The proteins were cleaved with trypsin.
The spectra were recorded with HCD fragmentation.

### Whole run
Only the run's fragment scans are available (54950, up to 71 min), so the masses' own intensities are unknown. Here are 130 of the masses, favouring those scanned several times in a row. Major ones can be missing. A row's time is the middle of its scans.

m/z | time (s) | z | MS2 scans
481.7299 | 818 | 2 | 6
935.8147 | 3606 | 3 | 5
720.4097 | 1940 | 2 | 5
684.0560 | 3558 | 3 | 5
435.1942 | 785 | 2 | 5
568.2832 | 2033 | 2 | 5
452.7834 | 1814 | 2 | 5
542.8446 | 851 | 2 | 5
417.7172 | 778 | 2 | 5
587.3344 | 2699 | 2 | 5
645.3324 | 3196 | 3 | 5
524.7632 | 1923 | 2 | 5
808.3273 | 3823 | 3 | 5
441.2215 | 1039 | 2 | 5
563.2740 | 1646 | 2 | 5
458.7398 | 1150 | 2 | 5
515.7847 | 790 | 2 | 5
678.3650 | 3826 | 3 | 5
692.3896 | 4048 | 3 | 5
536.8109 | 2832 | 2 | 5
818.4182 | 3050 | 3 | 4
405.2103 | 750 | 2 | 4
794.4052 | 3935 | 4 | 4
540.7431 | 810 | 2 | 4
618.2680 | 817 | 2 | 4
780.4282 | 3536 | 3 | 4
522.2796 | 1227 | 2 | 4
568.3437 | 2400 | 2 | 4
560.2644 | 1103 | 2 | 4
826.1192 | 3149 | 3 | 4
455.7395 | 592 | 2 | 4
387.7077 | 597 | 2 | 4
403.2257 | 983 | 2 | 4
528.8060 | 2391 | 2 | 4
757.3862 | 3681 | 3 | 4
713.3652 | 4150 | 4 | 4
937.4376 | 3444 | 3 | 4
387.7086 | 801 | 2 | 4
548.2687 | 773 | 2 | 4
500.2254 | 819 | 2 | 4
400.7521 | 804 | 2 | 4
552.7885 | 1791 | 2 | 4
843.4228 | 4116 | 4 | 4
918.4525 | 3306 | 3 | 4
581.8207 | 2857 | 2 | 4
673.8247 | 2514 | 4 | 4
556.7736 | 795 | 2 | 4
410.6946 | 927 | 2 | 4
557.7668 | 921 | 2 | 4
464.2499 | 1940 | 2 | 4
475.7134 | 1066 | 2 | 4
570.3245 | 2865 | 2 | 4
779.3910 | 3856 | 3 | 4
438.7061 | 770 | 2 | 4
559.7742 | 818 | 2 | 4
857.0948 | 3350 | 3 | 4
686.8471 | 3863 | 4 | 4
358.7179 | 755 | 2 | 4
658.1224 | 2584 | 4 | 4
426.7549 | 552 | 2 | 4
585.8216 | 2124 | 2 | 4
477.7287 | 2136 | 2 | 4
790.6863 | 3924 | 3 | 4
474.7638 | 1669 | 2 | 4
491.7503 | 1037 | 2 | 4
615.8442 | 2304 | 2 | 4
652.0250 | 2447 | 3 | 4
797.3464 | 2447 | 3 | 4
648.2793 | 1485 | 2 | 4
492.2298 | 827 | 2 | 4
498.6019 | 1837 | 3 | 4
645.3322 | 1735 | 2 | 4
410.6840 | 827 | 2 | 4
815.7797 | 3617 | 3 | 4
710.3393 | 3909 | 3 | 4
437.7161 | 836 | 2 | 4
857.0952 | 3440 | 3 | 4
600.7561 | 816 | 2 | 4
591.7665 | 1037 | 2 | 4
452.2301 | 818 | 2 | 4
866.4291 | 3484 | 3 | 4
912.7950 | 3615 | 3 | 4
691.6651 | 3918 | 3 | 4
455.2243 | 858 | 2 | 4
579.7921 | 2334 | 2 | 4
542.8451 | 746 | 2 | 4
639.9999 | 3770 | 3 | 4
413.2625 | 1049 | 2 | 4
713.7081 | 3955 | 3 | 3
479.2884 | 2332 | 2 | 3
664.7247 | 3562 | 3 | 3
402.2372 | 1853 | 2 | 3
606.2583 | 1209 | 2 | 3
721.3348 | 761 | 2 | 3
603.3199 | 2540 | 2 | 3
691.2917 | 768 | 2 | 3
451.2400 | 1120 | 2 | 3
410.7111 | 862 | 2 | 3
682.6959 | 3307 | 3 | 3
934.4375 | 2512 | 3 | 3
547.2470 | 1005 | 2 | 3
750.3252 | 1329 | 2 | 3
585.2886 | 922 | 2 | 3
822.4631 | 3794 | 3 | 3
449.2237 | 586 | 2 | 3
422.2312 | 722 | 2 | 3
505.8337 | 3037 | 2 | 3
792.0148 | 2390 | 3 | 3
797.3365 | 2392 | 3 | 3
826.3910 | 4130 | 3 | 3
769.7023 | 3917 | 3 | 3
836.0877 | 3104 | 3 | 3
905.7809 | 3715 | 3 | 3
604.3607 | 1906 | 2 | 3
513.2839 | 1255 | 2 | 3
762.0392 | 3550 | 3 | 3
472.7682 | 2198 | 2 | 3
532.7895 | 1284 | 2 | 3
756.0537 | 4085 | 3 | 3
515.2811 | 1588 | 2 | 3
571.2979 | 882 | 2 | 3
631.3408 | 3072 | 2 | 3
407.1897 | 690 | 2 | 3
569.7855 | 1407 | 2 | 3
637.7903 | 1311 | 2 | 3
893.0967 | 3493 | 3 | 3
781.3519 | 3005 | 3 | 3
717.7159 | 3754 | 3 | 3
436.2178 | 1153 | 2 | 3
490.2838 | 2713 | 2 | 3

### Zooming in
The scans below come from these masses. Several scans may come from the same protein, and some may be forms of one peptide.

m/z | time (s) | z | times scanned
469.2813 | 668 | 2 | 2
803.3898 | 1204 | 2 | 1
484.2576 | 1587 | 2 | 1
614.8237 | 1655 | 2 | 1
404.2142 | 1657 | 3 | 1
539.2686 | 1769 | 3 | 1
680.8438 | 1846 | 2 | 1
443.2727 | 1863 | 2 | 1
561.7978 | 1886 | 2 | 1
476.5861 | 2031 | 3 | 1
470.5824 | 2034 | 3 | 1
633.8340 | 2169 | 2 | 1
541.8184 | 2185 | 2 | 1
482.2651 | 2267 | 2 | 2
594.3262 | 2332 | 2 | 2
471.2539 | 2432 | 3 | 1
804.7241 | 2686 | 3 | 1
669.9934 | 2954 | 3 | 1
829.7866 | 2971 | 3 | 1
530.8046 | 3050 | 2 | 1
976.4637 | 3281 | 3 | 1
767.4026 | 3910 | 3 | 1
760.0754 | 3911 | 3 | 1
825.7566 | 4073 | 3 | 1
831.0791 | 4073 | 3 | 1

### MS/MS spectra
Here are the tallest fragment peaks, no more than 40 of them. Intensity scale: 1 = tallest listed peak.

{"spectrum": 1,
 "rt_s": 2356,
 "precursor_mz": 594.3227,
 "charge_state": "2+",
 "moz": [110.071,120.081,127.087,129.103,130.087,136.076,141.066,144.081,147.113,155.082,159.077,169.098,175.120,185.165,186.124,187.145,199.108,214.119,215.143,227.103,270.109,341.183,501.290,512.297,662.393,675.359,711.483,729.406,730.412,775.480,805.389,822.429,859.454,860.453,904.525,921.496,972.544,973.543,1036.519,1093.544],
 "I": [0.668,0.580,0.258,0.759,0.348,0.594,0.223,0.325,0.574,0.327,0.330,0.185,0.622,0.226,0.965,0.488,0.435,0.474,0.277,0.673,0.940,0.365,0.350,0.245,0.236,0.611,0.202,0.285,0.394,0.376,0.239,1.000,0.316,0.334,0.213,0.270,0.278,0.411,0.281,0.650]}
Peak annotations: y1 +K at 147.11, y6 at 662.39, y7 +I at 775.48, y8 +E at 904.53, y9^2+ +P at 501.29, y1-18 at 129.10, y1-17 at 130.09, y7-64 at 711.48, a2 at 159.08
Interpretation: GEPEIGM[Oxidation]LVVK (probable)

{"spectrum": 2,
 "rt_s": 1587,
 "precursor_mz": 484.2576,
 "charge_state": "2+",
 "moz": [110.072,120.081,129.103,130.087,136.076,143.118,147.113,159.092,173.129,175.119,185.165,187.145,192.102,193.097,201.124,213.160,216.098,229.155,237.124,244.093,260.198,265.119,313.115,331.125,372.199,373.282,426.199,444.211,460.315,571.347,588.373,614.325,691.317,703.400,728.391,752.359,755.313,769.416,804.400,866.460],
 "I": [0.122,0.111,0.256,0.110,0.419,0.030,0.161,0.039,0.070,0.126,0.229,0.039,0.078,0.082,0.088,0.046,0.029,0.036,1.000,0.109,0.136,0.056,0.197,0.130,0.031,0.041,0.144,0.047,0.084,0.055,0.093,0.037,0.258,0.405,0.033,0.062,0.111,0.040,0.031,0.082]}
Peak annotations: y1 +K at 147.11, y2 +L at 260.20, y3 +I at 373.28, y4 +S at 460.32, y5 +Q at 588.37, y6 +D at 703.40, y7 +Y at 866.46, b2 +TY at 265.12, y1-18 at 129.10, y1-17 at 130.09, y5-17 at 571.35, a2 at 237.12, internal SI-28 at 173.13, internal SI at 201.12, internal QS at 216.10, internal DQ at 244.09, internal DQS-18 at 313.12, internal DQS at 331.13, internal DQSI at 444.21, imm(Y) at 136.08
Interpretation: TYDQSILK (secure)

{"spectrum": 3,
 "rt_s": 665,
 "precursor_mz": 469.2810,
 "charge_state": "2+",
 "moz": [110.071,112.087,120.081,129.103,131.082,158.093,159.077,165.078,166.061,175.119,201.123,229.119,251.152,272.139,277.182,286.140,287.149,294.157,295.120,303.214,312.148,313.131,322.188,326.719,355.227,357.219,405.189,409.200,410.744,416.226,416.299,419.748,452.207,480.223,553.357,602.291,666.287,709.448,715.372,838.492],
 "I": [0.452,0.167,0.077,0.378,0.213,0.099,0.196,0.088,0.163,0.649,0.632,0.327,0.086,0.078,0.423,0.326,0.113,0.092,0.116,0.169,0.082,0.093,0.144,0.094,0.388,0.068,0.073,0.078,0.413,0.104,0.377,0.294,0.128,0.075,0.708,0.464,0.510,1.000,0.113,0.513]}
Peak annotations: y1 +R at 175.12, y2 +K at 303.21, y3 +L at 416.30, y4 +H at 553.36, y4^2+ at 277.18, y5^2+ +V at 326.72, y6 +G at 709.45, y6^2+ at 355.23, y7 +E at 838.49, y7^2+ at 419.75, b2 +VE at 229.12, b3 +G at 286.14, y1-17 at 158.09, y7-18^2+ at 410.74, a2 at 201.12, internal HL at 251.15, internal GVH at 294.16, imm(H) at 110.07, imm(R-17) at 112.09
Interpretation: VEGVHLKR (secure)

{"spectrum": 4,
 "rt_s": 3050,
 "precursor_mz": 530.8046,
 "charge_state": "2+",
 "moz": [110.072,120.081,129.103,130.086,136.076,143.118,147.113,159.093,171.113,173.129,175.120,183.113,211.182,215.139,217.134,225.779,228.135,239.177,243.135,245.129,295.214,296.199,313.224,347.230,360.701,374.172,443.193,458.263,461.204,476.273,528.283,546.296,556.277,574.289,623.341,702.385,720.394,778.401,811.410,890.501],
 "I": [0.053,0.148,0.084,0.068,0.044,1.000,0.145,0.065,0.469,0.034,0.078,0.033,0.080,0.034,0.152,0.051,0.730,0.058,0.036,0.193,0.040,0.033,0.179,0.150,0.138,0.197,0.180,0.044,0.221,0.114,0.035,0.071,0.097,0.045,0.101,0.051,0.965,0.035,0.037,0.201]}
Peak annotations: y1 +K at 147.11, y3 +SI at 347.23, y4 +E at 476.27, y5 +F at 623.34, y6 +P at 720.39, y6^2+ at 360.70, y8 +GL at 890.50, b2 +GL at 171.11, b3 +G at 228.14, y1-18 at 129.10, y1-17 at 130.09, y4-18 at 458.26, y6-18 at 702.39, a2 at 143.12, internal PF-28 at 217.13, internal PF at 245.13, internal PFE at 374.17, internal PFES at 461.20, internal PFESI at 574.29, imm(F) at 120.08
Interpretation: GLGLPFESIK (secure)

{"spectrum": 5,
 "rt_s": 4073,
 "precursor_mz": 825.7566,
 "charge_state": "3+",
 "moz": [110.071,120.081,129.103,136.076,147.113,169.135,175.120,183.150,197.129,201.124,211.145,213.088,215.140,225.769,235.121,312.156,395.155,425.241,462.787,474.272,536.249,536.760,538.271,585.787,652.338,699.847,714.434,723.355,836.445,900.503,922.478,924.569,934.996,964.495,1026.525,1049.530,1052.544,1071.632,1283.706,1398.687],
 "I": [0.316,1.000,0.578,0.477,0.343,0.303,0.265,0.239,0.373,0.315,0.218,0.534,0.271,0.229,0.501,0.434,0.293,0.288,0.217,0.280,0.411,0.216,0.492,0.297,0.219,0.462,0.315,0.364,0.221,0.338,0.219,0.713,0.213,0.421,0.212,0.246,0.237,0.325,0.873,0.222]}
Peak annotations: y1 +K at 147.11, y4 +PM[Oxidation]F at 538.27, y6 +AN at 723.36, y7 +I at 836.45, y9 +GA at 964.50, y17^2+ at 935.00, b11^2+ at 585.79, b13 +LD at 1398.69, b13^2+ at 699.85, y1-18 at 129.10, y4-64 at 474.27, imm(H) at 110.07, imm(F) at 120.08
Interpretation: SGLDPHTLLDVLDLGAIANPM[Oxidation]FK + a sodium ion in place of a proton (+21.982 Da) (site open) (outside chance)

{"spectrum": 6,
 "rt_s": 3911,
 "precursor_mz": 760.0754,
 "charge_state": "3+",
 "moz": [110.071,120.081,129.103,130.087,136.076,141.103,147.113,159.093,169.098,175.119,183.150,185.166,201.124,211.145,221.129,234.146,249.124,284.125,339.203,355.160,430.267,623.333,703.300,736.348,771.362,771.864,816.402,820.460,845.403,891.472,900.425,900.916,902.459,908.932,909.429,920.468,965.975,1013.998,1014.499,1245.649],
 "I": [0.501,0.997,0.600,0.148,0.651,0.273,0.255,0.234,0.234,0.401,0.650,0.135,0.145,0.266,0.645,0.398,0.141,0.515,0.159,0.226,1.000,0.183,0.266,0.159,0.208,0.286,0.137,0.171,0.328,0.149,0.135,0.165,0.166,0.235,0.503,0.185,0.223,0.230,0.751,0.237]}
Peak annotations: y1 +K at 147.11, y2 +S at 234.15, y4 +PV at 430.27, y7 +NYI at 820.46, y12 at 1245.65, y12^2+ at 623.33, b2 +FT at 249.12, b7 at 736.35, b9 +LA at 920.47, y1-18 at 129.10, y1-17 at 130.09, b9-18 at 902.46, a2 at 221.13, internal PA-28 at 141.10, internal PA at 169.10, internal IP-28 at 183.15, internal IP at 211.15, internal PAD at 284.13, internal PADA at 355.16, imm(F) at 120.08, imm(Y) at 136.08
Interpretation: FTGITSELAIPADAANYIPVSK (probable)

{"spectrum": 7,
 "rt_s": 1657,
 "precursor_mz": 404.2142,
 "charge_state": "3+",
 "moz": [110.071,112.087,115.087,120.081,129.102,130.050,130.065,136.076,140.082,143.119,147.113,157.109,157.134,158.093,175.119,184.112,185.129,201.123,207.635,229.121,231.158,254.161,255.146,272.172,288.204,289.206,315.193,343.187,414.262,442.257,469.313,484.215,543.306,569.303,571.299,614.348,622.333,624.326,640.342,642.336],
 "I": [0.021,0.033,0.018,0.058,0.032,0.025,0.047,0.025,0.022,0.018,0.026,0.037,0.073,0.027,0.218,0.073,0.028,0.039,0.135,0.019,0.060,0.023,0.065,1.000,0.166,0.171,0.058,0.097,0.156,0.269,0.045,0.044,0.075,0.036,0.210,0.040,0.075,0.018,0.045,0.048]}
Peak annotations: y1 +R at 175.12, y2 +P at 272.17, y5 +LSD[Dehydrated] at 569.30, y6 +A at 640.34, b2 +RW at 343.19, b3 +V at 442.26, b4 +E at 571.30, b5 +A at 642.34, y1-18 at 157.11, y1-17 at 158.09, y2-18 at 254.16, y2-17 at 255.15, y6-18 at 622.33, b5-18 at 624.33, a2 at 315.19, a3 at 414.26, a4 at 543.31, internal AL-28 at 157.13, internal AL at 185.13, internal LS at 201.12, imm(R-17) at 112.09
Interpretation: RWVEALSD[Dehydrated]PR (uncertain); else RWVEALS[Dehydrated]DPR (outside chance)
The doubt is over which residue is modified.

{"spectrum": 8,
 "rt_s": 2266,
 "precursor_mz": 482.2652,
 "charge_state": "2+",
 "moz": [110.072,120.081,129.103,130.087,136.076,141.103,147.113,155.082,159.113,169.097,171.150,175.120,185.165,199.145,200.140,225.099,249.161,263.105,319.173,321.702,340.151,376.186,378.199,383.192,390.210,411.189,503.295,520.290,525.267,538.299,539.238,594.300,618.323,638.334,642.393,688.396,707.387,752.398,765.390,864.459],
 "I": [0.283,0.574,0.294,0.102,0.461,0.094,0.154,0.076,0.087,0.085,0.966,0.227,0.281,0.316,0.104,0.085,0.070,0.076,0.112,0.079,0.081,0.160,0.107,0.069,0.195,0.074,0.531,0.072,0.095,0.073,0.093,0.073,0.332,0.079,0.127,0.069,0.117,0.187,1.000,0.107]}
Peak annotations: y1 +R at 175.12, y3 +GS at 319.17, y4 +A at 390.21, y5 +L at 503.30, y6 +D at 618.32, y7 +F at 765.39, y8 +V at 864.46, b2 +VV at 199.15, a2 at 171.15, internal FD at 263.11, internal FDL at 376.19, imm(F) at 120.08
Interpretation: VVFDLAGSR (secure)

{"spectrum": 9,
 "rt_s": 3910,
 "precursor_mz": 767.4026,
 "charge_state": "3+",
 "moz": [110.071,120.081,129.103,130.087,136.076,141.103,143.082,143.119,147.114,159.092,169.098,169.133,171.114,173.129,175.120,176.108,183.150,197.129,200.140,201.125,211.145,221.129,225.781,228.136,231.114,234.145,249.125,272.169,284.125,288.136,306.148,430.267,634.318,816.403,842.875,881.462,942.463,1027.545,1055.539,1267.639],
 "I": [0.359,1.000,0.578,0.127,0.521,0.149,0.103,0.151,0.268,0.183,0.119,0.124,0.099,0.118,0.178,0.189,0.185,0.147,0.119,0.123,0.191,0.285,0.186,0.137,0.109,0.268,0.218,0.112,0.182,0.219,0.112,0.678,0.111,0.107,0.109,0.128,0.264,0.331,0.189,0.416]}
Peak annotations: y1 +K at 147.11, y2 +S at 234.15, y4 +PV at 430.27, y12 at 1267.64, y12^2+ at 634.32, b2 +FT at 249.13, b3 +G at 306.15, y1-18 at 129.10, y1-17 at 130.09, b2-18 at 231.11, b3-18 at 288.14, a2 at 221.13, internal PA-28 at 141.10, internal AA at 143.08, internal GI-28 at 143.12, internal PA at 169.10, internal PV-28 at 169.13, internal GI at 171.11, internal IP-28 at 183.15, internal PV at 197.13, internal IP at 211.15, imm(F) at 120.08, imm(Y) at 136.08
Interpretation: FTGITSELAIPADAANYIPVSK, carrying a sodium ion in place of a proton (+21.982 Da) at an undetermined site (uncertain)

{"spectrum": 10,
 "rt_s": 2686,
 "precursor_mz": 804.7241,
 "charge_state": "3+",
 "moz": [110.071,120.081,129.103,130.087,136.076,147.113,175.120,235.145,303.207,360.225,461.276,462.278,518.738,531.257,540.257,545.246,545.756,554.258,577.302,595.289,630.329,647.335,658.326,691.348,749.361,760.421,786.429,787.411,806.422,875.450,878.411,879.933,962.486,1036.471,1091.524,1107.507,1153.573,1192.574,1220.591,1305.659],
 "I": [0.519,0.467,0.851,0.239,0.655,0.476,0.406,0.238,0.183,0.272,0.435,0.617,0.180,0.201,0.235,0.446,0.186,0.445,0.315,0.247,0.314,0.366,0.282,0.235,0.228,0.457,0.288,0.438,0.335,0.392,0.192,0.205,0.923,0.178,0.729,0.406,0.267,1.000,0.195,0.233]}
Peak annotations: y1 +R at 175.12, y5 at 647.34, y6 +I at 760.42, y7 +D at 875.45, y8 +S at 962.49, y9 +E at 1091.52, y10 +T at 1192.57, y11 +L at 1305.66, b6 at 749.36, b7 +E at 878.41, b9 +AS at 1036.47, b9^2+ at 518.74, b10 +A at 1107.51, b10^2+ at 554.26, b11 +L at 1220.59, b10-18^2+ at 545.25, imm(F) at 120.08
Interpretation: KRDFSDEASALTESDIEETLR (secure)

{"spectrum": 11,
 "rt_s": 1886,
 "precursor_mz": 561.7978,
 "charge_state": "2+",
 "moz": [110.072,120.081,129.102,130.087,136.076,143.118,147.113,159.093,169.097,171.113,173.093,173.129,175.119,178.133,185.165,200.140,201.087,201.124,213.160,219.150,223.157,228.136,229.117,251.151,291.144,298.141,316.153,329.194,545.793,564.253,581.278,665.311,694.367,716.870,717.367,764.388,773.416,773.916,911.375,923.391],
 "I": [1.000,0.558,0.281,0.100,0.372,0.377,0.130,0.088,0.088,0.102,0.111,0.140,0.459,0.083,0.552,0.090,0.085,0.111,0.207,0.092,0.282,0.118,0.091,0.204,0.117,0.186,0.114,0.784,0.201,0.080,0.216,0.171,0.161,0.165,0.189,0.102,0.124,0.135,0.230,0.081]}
Peak annotations: y1 +R at 175.12, y3 +PG at 329.19, y5 +HD at 581.28, y5^2+ at 291.14, y6 +I at 694.37, b3 +VSE at 316.15, y5-17 at 564.25, b2-18 at 169.10, b3-18 at 298.14, imm(H) at 110.07
Interpretation: VSEIIHDPGR (secure)

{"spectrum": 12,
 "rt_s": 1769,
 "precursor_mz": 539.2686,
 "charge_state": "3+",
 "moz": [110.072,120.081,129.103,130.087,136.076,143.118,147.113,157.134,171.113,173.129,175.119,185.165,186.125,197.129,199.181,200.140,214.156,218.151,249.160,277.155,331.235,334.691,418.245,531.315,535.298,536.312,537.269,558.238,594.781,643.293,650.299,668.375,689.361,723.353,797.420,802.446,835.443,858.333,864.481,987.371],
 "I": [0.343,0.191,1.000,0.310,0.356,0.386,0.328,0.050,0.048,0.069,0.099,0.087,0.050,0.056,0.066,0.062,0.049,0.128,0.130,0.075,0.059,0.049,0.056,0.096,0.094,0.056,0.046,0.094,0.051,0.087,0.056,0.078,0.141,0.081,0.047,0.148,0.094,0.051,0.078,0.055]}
Peak annotations: y1 +K at 147.11, y2 +A at 218.15, y3 +L at 331.24, y5 +AE at 531.32, y6 +H at 668.38, y6^2+ at 334.69, y7 +E at 797.42, y9^2+ +FE at 537.27, y10^2+ +D at 594.78, y12^2+ +KE at 723.35, b2 +GL at 171.11, b11^2+ at 643.29, y1-18 at 129.10, y1-17 at 130.09, y2-18 at 200.14, y11-18^2+ at 650.30, a2 at 143.12, imm(H) at 110.07, imm(F) at 120.08
Interpretation: GLKEDFEEHAELAK (secure)

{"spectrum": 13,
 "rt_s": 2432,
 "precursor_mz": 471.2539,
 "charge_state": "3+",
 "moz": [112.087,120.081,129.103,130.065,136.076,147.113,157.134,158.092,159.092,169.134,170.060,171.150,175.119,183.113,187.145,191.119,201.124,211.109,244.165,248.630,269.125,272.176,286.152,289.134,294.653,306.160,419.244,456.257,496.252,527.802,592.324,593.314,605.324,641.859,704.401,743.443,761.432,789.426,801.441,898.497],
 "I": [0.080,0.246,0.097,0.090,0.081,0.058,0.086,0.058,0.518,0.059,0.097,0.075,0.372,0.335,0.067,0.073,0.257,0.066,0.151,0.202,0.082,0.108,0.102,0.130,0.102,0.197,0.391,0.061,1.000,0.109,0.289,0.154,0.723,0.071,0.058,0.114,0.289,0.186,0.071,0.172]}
Peak annotations: y1 +R at 175.12, y2 +M at 306.16, y3 +L at 419.24, y4 +W at 605.32, y6 +PV at 801.44, y7 +P at 898.50, y8^2+ +R at 527.80, y9^2+ +E at 592.32, y10^2+ +V at 641.86, y1-17 at 158.09, y2-17 at 289.13, y4-17^2+ at 294.65, b2-18 at 211.11, b4-18 at 496.25, b4-18^2+ at 248.63, b7-18 at 789.43, a2 at 201.12, internal ER at 286.15, imm(R-17) at 112.09, imm(W) at 159.09
Interpretation: EVERPPVWLMR (secure)

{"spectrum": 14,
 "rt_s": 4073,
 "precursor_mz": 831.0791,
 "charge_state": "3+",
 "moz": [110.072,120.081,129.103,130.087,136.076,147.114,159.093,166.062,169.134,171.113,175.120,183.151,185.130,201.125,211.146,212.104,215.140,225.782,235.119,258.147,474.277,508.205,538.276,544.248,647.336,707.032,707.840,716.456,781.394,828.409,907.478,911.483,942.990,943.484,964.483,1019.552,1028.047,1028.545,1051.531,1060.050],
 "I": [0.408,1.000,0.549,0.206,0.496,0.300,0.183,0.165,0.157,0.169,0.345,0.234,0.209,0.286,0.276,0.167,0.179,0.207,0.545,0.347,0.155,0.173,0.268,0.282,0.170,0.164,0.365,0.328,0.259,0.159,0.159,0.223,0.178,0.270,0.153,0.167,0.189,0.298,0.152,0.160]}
Peak annotations: y1 +K at 147.11, y4 +PM[Oxidation]F at 538.28, y8 at 907.48, y9 +G at 964.48, y17^2+ at 942.99, y19^2+ +PH at 1060.05, b3 +SGL at 258.15, b10^2+ at 544.25, b13^2+ +VLD at 707.84, b16^2+ +LGA at 828.41, y1-18 at 129.10, y1-17 at 130.09, y4-64 at 474.28, y19-64^2+ at 1028.05, y19-17^2+ at 1051.53, b18-18^2+ at 911.48, imm(H) at 110.07, imm(F) at 120.08, y17^2+ M+1 at 943.48, y19-64^2+ M+1 at 1028.55
Interpretation: SGLDPHTLLDVLDLGAIANPM[Oxidation]FK with a calcium ion in place of two protons (+37.947 Da) (unlocalised) (outside chance)

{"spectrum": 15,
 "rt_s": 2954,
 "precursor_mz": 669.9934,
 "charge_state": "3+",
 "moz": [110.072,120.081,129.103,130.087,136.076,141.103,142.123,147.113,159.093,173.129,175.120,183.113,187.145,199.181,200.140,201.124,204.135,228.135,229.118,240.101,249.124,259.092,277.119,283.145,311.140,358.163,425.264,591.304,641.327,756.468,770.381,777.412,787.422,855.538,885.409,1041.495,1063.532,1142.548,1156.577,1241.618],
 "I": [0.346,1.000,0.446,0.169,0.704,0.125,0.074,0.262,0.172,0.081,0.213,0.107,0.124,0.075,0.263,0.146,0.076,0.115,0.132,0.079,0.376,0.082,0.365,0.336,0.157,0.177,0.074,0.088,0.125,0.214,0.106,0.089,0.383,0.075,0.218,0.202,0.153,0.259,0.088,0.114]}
Peak annotations: y1 +R at 175.12, y3 +LH at 425.26, y6 +ETD at 770.38, y7 +D at 885.41, y9 +GV at 1041.50, y10 +T at 1142.55, y11 +V at 1241.62, b2 +YF at 311.14, a2 at 283.15, internal VT-28 at 173.13, internal VT-18 at 183.11, internal VT at 201.12, internal VE at 229.12, internal EE at 259.09, internal VEE at 358.16, imm(H) at 110.07, imm(F) at 120.08, imm(Y) at 136.08
Interpretation: YFVEEVVTGVDETDLHR (secure)

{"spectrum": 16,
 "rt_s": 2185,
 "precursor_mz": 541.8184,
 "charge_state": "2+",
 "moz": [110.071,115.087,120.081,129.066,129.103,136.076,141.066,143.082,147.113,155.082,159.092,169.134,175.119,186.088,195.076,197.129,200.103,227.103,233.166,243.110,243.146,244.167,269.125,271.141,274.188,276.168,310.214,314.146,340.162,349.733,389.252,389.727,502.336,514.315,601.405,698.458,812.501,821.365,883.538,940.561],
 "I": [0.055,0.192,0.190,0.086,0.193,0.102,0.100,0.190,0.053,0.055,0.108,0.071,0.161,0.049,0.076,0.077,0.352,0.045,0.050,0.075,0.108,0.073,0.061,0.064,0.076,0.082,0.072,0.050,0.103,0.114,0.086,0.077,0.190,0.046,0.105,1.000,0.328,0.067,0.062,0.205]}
Peak annotations: y1 +R at 175.12, y2 +T at 276.17, y3 +I at 389.25, y4 +L at 502.34, y5 +V at 601.41, y6 +P at 698.46, y6^2+ at 349.73, y7 +N at 812.50, y8 +A at 883.54, y9 +G at 940.56, b2 +AA at 143.08, b3 +G at 200.10, b4 +A at 271.14, a2 at 115.09, a4 at 243.15, internal AG at 129.07, internal PV-28 at 169.13, internal AN at 186.09, internal PV at 197.13, internal GAN at 243.11, internal PVL at 310.21, internal AGAN at 314.15, internal GANP at 340.16
Interpretation: AAGANPVLITR (secure)

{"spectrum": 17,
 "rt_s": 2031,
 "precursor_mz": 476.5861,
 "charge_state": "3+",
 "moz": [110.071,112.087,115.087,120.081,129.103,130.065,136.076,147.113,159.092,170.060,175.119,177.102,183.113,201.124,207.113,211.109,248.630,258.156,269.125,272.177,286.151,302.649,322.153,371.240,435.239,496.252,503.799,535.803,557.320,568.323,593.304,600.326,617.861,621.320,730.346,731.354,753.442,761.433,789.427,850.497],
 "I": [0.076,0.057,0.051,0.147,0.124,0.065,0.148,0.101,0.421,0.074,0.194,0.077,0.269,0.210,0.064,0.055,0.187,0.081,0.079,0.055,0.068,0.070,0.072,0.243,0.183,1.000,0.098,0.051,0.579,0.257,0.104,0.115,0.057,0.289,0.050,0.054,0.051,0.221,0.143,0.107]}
Compared with scan 13, this peptide measures about 16.00 Da heavier. Recurring here: that scan's y1. Moved by the same mass, divided by the ion's charge: scan 13's y2 to 322.15, y3 to 435.24, y4 to 621.32, y8^2+ to 535.80, y9^2+ to 600.33.
Peak annotations: y1 +R at 175.12, y2 +M[Oxidation] at 322.15, y3 +L at 435.24, y4 +W at 621.32, y8^2+ at 535.80, y9^2+ +E at 600.33, y2-64 at 258.16, y3-64 at 371.24, y4-64 at 557.32, y4-17^2+ at 302.65, y6-64 at 753.44, y7-64 at 850.50, y8-64^2+ at 503.80, y9-64^2+ at 568.32, b2-18 at 211.11, b4-18 at 496.25, b4-18^2+ at 248.63, b5-18 at 593.30, b7-18 at 789.43, a2 at 201.12, internal ER at 286.15, imm(R-17) at 112.09, imm(W) at 159.09
Interpretation: EVERPPVWLM[Oxidation]R (secure)

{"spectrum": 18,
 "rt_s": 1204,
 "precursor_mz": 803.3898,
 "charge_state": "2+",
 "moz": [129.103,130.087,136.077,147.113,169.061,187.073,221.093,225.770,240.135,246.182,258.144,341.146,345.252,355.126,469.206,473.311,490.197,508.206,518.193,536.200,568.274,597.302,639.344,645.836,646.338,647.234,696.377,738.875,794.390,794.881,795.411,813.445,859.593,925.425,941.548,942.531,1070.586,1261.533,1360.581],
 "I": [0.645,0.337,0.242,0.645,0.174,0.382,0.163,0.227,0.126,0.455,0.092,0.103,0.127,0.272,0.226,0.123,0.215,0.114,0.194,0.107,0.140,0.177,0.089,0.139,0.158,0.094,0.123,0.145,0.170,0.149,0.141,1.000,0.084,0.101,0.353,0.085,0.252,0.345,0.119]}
Peak annotations: y1 +K at 147.11, y2 +V at 246.18, y3 +V at 345.25, y5 +GA at 473.31, y8 +PNE at 813.45, y9 +K at 941.55, y10 +E at 1070.59, y12^2+ +GY at 645.84, y14^2+ +GE at 738.88, b2 +EG at 187.07, b5 +EGY at 536.20, b12 at 1261.53, b13 +V at 1360.58, y1-18 at 129.10, y1-17 at 130.09, b2-18 at 169.06, b4-18 at 355.13, b5-18 at 518.19, b6-18 at 647.23, a5 at 508.21, precursor-18^2+ at 794.39, precursor-17^2+ at 794.88, internal GY at 221.09, internal EK-18 at 240.14, internal EK at 258.14, internal PNE at 341.15, internal PNEGA at 469.21, internal PNEGAV at 568.27, imm(Y) at 136.08, y12^2+ M+1 at 646.34
Interpretation: EGEGYEKPNEGAVVK (secure)

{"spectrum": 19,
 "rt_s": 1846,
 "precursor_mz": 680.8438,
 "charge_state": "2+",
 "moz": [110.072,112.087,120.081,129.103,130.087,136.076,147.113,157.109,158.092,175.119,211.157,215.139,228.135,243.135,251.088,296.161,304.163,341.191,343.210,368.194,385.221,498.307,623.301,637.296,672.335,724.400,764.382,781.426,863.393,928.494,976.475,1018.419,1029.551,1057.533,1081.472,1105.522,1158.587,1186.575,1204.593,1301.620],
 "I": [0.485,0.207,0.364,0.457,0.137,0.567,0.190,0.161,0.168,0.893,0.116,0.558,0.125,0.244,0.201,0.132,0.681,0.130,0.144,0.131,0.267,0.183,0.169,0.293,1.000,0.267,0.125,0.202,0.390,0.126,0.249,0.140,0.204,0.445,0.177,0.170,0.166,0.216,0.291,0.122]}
Peak annotations: y1 +R at 175.12, y2 +E at 304.16, y5 +GFE at 637.30, y7 +PE at 863.39, y8 +L at 976.48, y9 +E at 1105.52, y10 +V at 1204.59, b3 +RVE at 385.22, b4 +L at 498.31, b6 +PE at 724.40, b7 +G at 781.43, b8 +F at 928.49, b9 +E at 1057.53, b10 +E at 1186.58, y1-18 at 157.11, y1-17 at 158.09, b3-17 at 368.19, a10 at 1158.59, precursor-17^2+ at 672.34, internal EL-28 at 215.14, internal EL at 243.14, imm(R-17) at 112.09, imm(F) at 120.08
Interpretation: RVELPEGFEER (secure)

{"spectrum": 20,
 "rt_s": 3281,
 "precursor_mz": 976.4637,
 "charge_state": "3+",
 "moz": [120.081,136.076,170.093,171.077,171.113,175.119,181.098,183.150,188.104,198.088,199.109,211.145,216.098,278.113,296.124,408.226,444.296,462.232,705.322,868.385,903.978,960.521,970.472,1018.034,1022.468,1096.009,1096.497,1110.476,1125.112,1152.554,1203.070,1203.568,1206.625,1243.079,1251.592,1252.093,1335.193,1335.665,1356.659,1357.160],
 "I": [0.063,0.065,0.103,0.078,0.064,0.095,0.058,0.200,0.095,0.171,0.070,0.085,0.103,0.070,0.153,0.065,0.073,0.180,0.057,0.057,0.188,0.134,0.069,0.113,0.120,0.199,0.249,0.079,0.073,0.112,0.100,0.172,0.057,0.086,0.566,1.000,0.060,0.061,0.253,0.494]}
Peak annotations: y1 +R at 175.12, y4 +EAS at 462.23, y7 +AGD at 705.32, y8 +Y at 868.39, y11 +GGQ at 1110.48, y18^2+ at 1022.47, y19^2+ +F at 1096.01, y20^2+ +L at 1152.55, y21^2+ +T at 1203.07, y22^2+ +P at 1251.59, y24^2+ +PL at 1356.66, b2 +QS at 216.10, y22-17^2+ at 1243.08, b2-18 at 198.09, b3-17 at 296.12, b4-18 at 408.23, a2 at 188.10, precursor-18^3+ at 970.47, internal PT-28 at 171.11, internal PT-18 at 181.10, internal PL-28 at 183.15, internal PT at 199.11, internal PL at 211.15, imm(F) at 120.08, imm(Y) at 136.08, y21^2+ M+1 at 1203.57, y22^2+ M+1 at 1252.09, y24^2+ M+1 at 1357.16
Interpretation: QSPLPTLFTYRPTWEGGQYAGDEASR (probable)

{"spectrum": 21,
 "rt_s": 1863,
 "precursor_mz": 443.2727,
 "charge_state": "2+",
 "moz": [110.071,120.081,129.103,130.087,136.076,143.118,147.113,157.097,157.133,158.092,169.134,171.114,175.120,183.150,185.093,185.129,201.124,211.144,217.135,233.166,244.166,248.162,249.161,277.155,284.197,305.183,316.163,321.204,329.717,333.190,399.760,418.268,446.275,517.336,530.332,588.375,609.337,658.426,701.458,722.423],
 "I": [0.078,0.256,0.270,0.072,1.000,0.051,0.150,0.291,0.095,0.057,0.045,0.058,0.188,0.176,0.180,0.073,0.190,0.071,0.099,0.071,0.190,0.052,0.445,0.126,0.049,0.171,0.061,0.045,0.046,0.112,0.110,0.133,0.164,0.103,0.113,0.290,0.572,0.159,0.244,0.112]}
Peak annotations: y1 +K at 147.11, y2 +T at 248.16, y3 +G at 305.18, y4 +I at 418.27, y5 +V at 517.34, y6 +A at 588.38, y7 +L at 701.46, y8^2+ +P at 399.76, b2 +SP at 185.09, y1-18 at 129.10, y1-17 at 130.09, y4-17^2+ at 201.12, a2 at 157.10, internal LAV at 284.20
Interpretation: SPLAVIGTK (secure)

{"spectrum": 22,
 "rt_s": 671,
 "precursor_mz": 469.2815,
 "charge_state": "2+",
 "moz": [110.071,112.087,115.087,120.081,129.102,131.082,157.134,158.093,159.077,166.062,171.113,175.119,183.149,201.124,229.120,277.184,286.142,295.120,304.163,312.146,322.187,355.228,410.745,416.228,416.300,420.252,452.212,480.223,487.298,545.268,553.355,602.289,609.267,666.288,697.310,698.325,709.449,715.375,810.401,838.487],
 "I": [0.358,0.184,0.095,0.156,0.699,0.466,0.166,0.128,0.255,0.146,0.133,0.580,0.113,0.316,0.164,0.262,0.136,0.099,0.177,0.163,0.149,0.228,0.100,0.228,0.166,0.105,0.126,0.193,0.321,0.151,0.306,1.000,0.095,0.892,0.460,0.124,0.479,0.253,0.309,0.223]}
Same precursor as scan 3 and at about the same time. The peaks in common include scan 3's b3, y1, y3, y4, y4^2+, y6, y6^2+ and y7.
Peak annotations: y1 +R at 175.12, y3 +LK at 416.30, y4 +H at 553.36, y4^2+ at 277.18, y6 +GV at 709.45, y6^2+ at 355.23, y7 +E at 838.49, b2 +VE at 229.12, b3 +G at 286.14, y1-17 at 158.09, y7-18^2+ at 410.75, a2 at 201.12, imm(H) at 110.07, imm(R-17) at 112.09
Interpretation: VEGVHLKR (secure)

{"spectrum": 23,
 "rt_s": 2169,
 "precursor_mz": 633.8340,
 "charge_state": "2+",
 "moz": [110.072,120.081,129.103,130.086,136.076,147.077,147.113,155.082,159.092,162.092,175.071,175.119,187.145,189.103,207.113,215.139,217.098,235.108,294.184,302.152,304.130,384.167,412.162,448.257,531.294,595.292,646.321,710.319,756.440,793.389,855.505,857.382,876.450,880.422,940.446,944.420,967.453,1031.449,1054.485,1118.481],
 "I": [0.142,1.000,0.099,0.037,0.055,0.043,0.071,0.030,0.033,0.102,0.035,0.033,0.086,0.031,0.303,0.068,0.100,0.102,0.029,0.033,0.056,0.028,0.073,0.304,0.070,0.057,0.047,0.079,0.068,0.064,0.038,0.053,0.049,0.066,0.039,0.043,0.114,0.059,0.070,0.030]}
Peak annotations: y1 +R at 175.12, y7 at 756.44, y8 +V at 855.51, b3 +[Gln->pyro-Glu]-QYH at 412.16, b5-18^2+ at 304.13, a3 at 384.17, imm(H) at 110.07, imm(Y) at 136.08
Interpretation: [Gln->pyro-Glu]-QYHVNSLAVPR (favoured)
Likely also present: FSSSFDM[Oxidation]PGFK/2 at m/z 633.28, with y1 at 147.11, b2 at 235.11, y2 at 294.18, y4 at 448.26, y5 at 595.29, y6 at 710.32, y7 at 857.38, y8 at 944.42, y9 at 1031.45, y10 at 1118.48

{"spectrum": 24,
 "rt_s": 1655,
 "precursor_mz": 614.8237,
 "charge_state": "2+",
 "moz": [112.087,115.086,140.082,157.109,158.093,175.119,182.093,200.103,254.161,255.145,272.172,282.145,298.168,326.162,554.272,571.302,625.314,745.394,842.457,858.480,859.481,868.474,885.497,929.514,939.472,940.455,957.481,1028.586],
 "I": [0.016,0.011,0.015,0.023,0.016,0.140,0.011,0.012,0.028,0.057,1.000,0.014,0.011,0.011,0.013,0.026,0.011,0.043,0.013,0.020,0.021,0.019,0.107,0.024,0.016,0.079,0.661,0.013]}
Peak annotations: y1 +R at 175.12, y2 +P at 272.17, b4 at 571.30, b7 +ALS at 842.46, b8 +D at 957.48, y1-18 at 157.11, y1-17 at 158.09, y2-18 at 254.16, y2-17 at 255.15, b2-17 at 326.16, b4-17 at 554.27, b5-17 at 625.31, b8-18 at 939.47, b8-17 at 940.46, imm(R-17) at 112.09
Interpretation: RWVEALSDPR (probable)

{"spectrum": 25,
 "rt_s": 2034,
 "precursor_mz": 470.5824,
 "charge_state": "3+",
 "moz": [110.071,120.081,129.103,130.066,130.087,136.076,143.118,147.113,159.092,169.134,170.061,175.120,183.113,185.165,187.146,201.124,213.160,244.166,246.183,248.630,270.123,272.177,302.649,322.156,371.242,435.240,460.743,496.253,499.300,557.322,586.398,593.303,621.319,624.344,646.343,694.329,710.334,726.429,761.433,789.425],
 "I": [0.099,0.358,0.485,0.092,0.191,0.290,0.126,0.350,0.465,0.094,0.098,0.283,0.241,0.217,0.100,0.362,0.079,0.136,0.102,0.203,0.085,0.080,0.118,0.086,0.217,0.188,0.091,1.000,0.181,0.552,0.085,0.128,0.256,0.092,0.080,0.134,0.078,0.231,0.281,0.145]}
Peak annotations: y1 +R at 175.12, y2 +M[Oxidation] at 322.16, y3 +L at 435.24, y4 +W at 621.32, b4 at 496.25, b4^2+ at 248.63, b5 +P at 593.30, b7 +PV at 789.43, y3-64 at 371.24, y4-64 at 557.32, y4-17^2+ at 302.65, a2 at 201.12, a7 at 761.43, imm(W) at 159.09
Interpretation: EVE[Dehydrated]RPPVWLM[Oxidation]R (uncertain); else E[Dehydrated]VERPPVWLM[Oxidation]R (uncertain)
The doubt is over which residue is modified.

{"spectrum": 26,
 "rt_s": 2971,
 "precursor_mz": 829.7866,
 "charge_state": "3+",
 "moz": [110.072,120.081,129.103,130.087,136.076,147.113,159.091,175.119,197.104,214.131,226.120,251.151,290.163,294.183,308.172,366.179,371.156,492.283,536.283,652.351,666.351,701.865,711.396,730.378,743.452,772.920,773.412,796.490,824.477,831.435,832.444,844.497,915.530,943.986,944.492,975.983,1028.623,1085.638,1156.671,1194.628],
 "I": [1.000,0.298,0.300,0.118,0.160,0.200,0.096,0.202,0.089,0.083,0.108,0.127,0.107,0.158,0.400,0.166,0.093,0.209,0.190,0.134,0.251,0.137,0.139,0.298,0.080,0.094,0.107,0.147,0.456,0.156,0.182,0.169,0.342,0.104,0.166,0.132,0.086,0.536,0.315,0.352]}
Peak annotations: y1 +R at 175.12, y6 at 743.45, y7 +T at 844.50, y8 +A at 915.53, y9 +I at 1028.62, y10 +G at 1085.64, y11 +A at 1156.67, y16^2+ at 832.44, b2 +GR at 214.13, b6 at 711.40, b7 +L at 824.48, b11 at 1194.63, b12^2+ +H at 666.35, b13^2+ +A at 701.87, b14^2+ +G at 730.38, b2-17 at 197.10, a7 at 796.49, internal PGTD at 371.16, imm(H) at 110.07, imm(W) at 159.09
Interpretation: GRPTLWLPGTDHAGIATQLVVER (secure)

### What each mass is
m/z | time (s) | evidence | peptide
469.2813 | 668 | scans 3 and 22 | VEGVHLKR
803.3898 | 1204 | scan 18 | EGEGYEKPNEGAVVK
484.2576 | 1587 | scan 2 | TYDQSILK
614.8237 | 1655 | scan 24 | RWVEALSDPR
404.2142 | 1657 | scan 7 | RWVEALSD[Dehydrated]PR (site uncertain)
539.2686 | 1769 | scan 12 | GLKEDFEEHAELAK
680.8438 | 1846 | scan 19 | RVELPEGFEER
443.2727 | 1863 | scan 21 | SPLAVIGTK
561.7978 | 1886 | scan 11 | VSEIIHDPGR
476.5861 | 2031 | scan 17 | EVERPPVWLM[Oxidation]R
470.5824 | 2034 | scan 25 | EVE[Dehydrated]RPPVWLM[Oxidation]R (site uncertain)
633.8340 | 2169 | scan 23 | [Gln->pyro-Glu]-QYHVNSLAVPR (uncertain)
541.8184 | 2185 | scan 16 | AAGANPVLITR
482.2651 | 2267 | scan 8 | VVFDLAGSR
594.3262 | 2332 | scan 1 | GEPEIGM[Oxidation]LVVK
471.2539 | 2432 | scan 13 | EVERPPVWLMR
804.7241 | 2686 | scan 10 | KRDFSDEASALTESDIEETLR
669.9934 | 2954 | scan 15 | YFVEEVVTGVDETDLHR
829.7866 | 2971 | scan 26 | GRPTLWLPGTDHAGIATQLVVER
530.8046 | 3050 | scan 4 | GLGLPFESIK
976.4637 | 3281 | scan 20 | QSPLPTLFTYRPTWEGGQYAGDEASR
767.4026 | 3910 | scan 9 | FTGITSELAIPADAANYIPVSK with a sodium ion in place of a proton (+21.982 Da); the site is not settled (only a guess)
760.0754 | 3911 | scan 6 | FTGITSELAIPADAANYIPVSK
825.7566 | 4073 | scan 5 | SGLDPHTLLDVLDLGAIANPM[Oxidation]FK plus a sodium ion in place of a proton (+21.982 Da), site not determined (only a guess)
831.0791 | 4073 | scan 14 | SGLDPHTLLDVLDLGAIANPM[Oxidation]FK plus a calcium ion in place of two protons (+37.947 Da), site not determined (only a guess)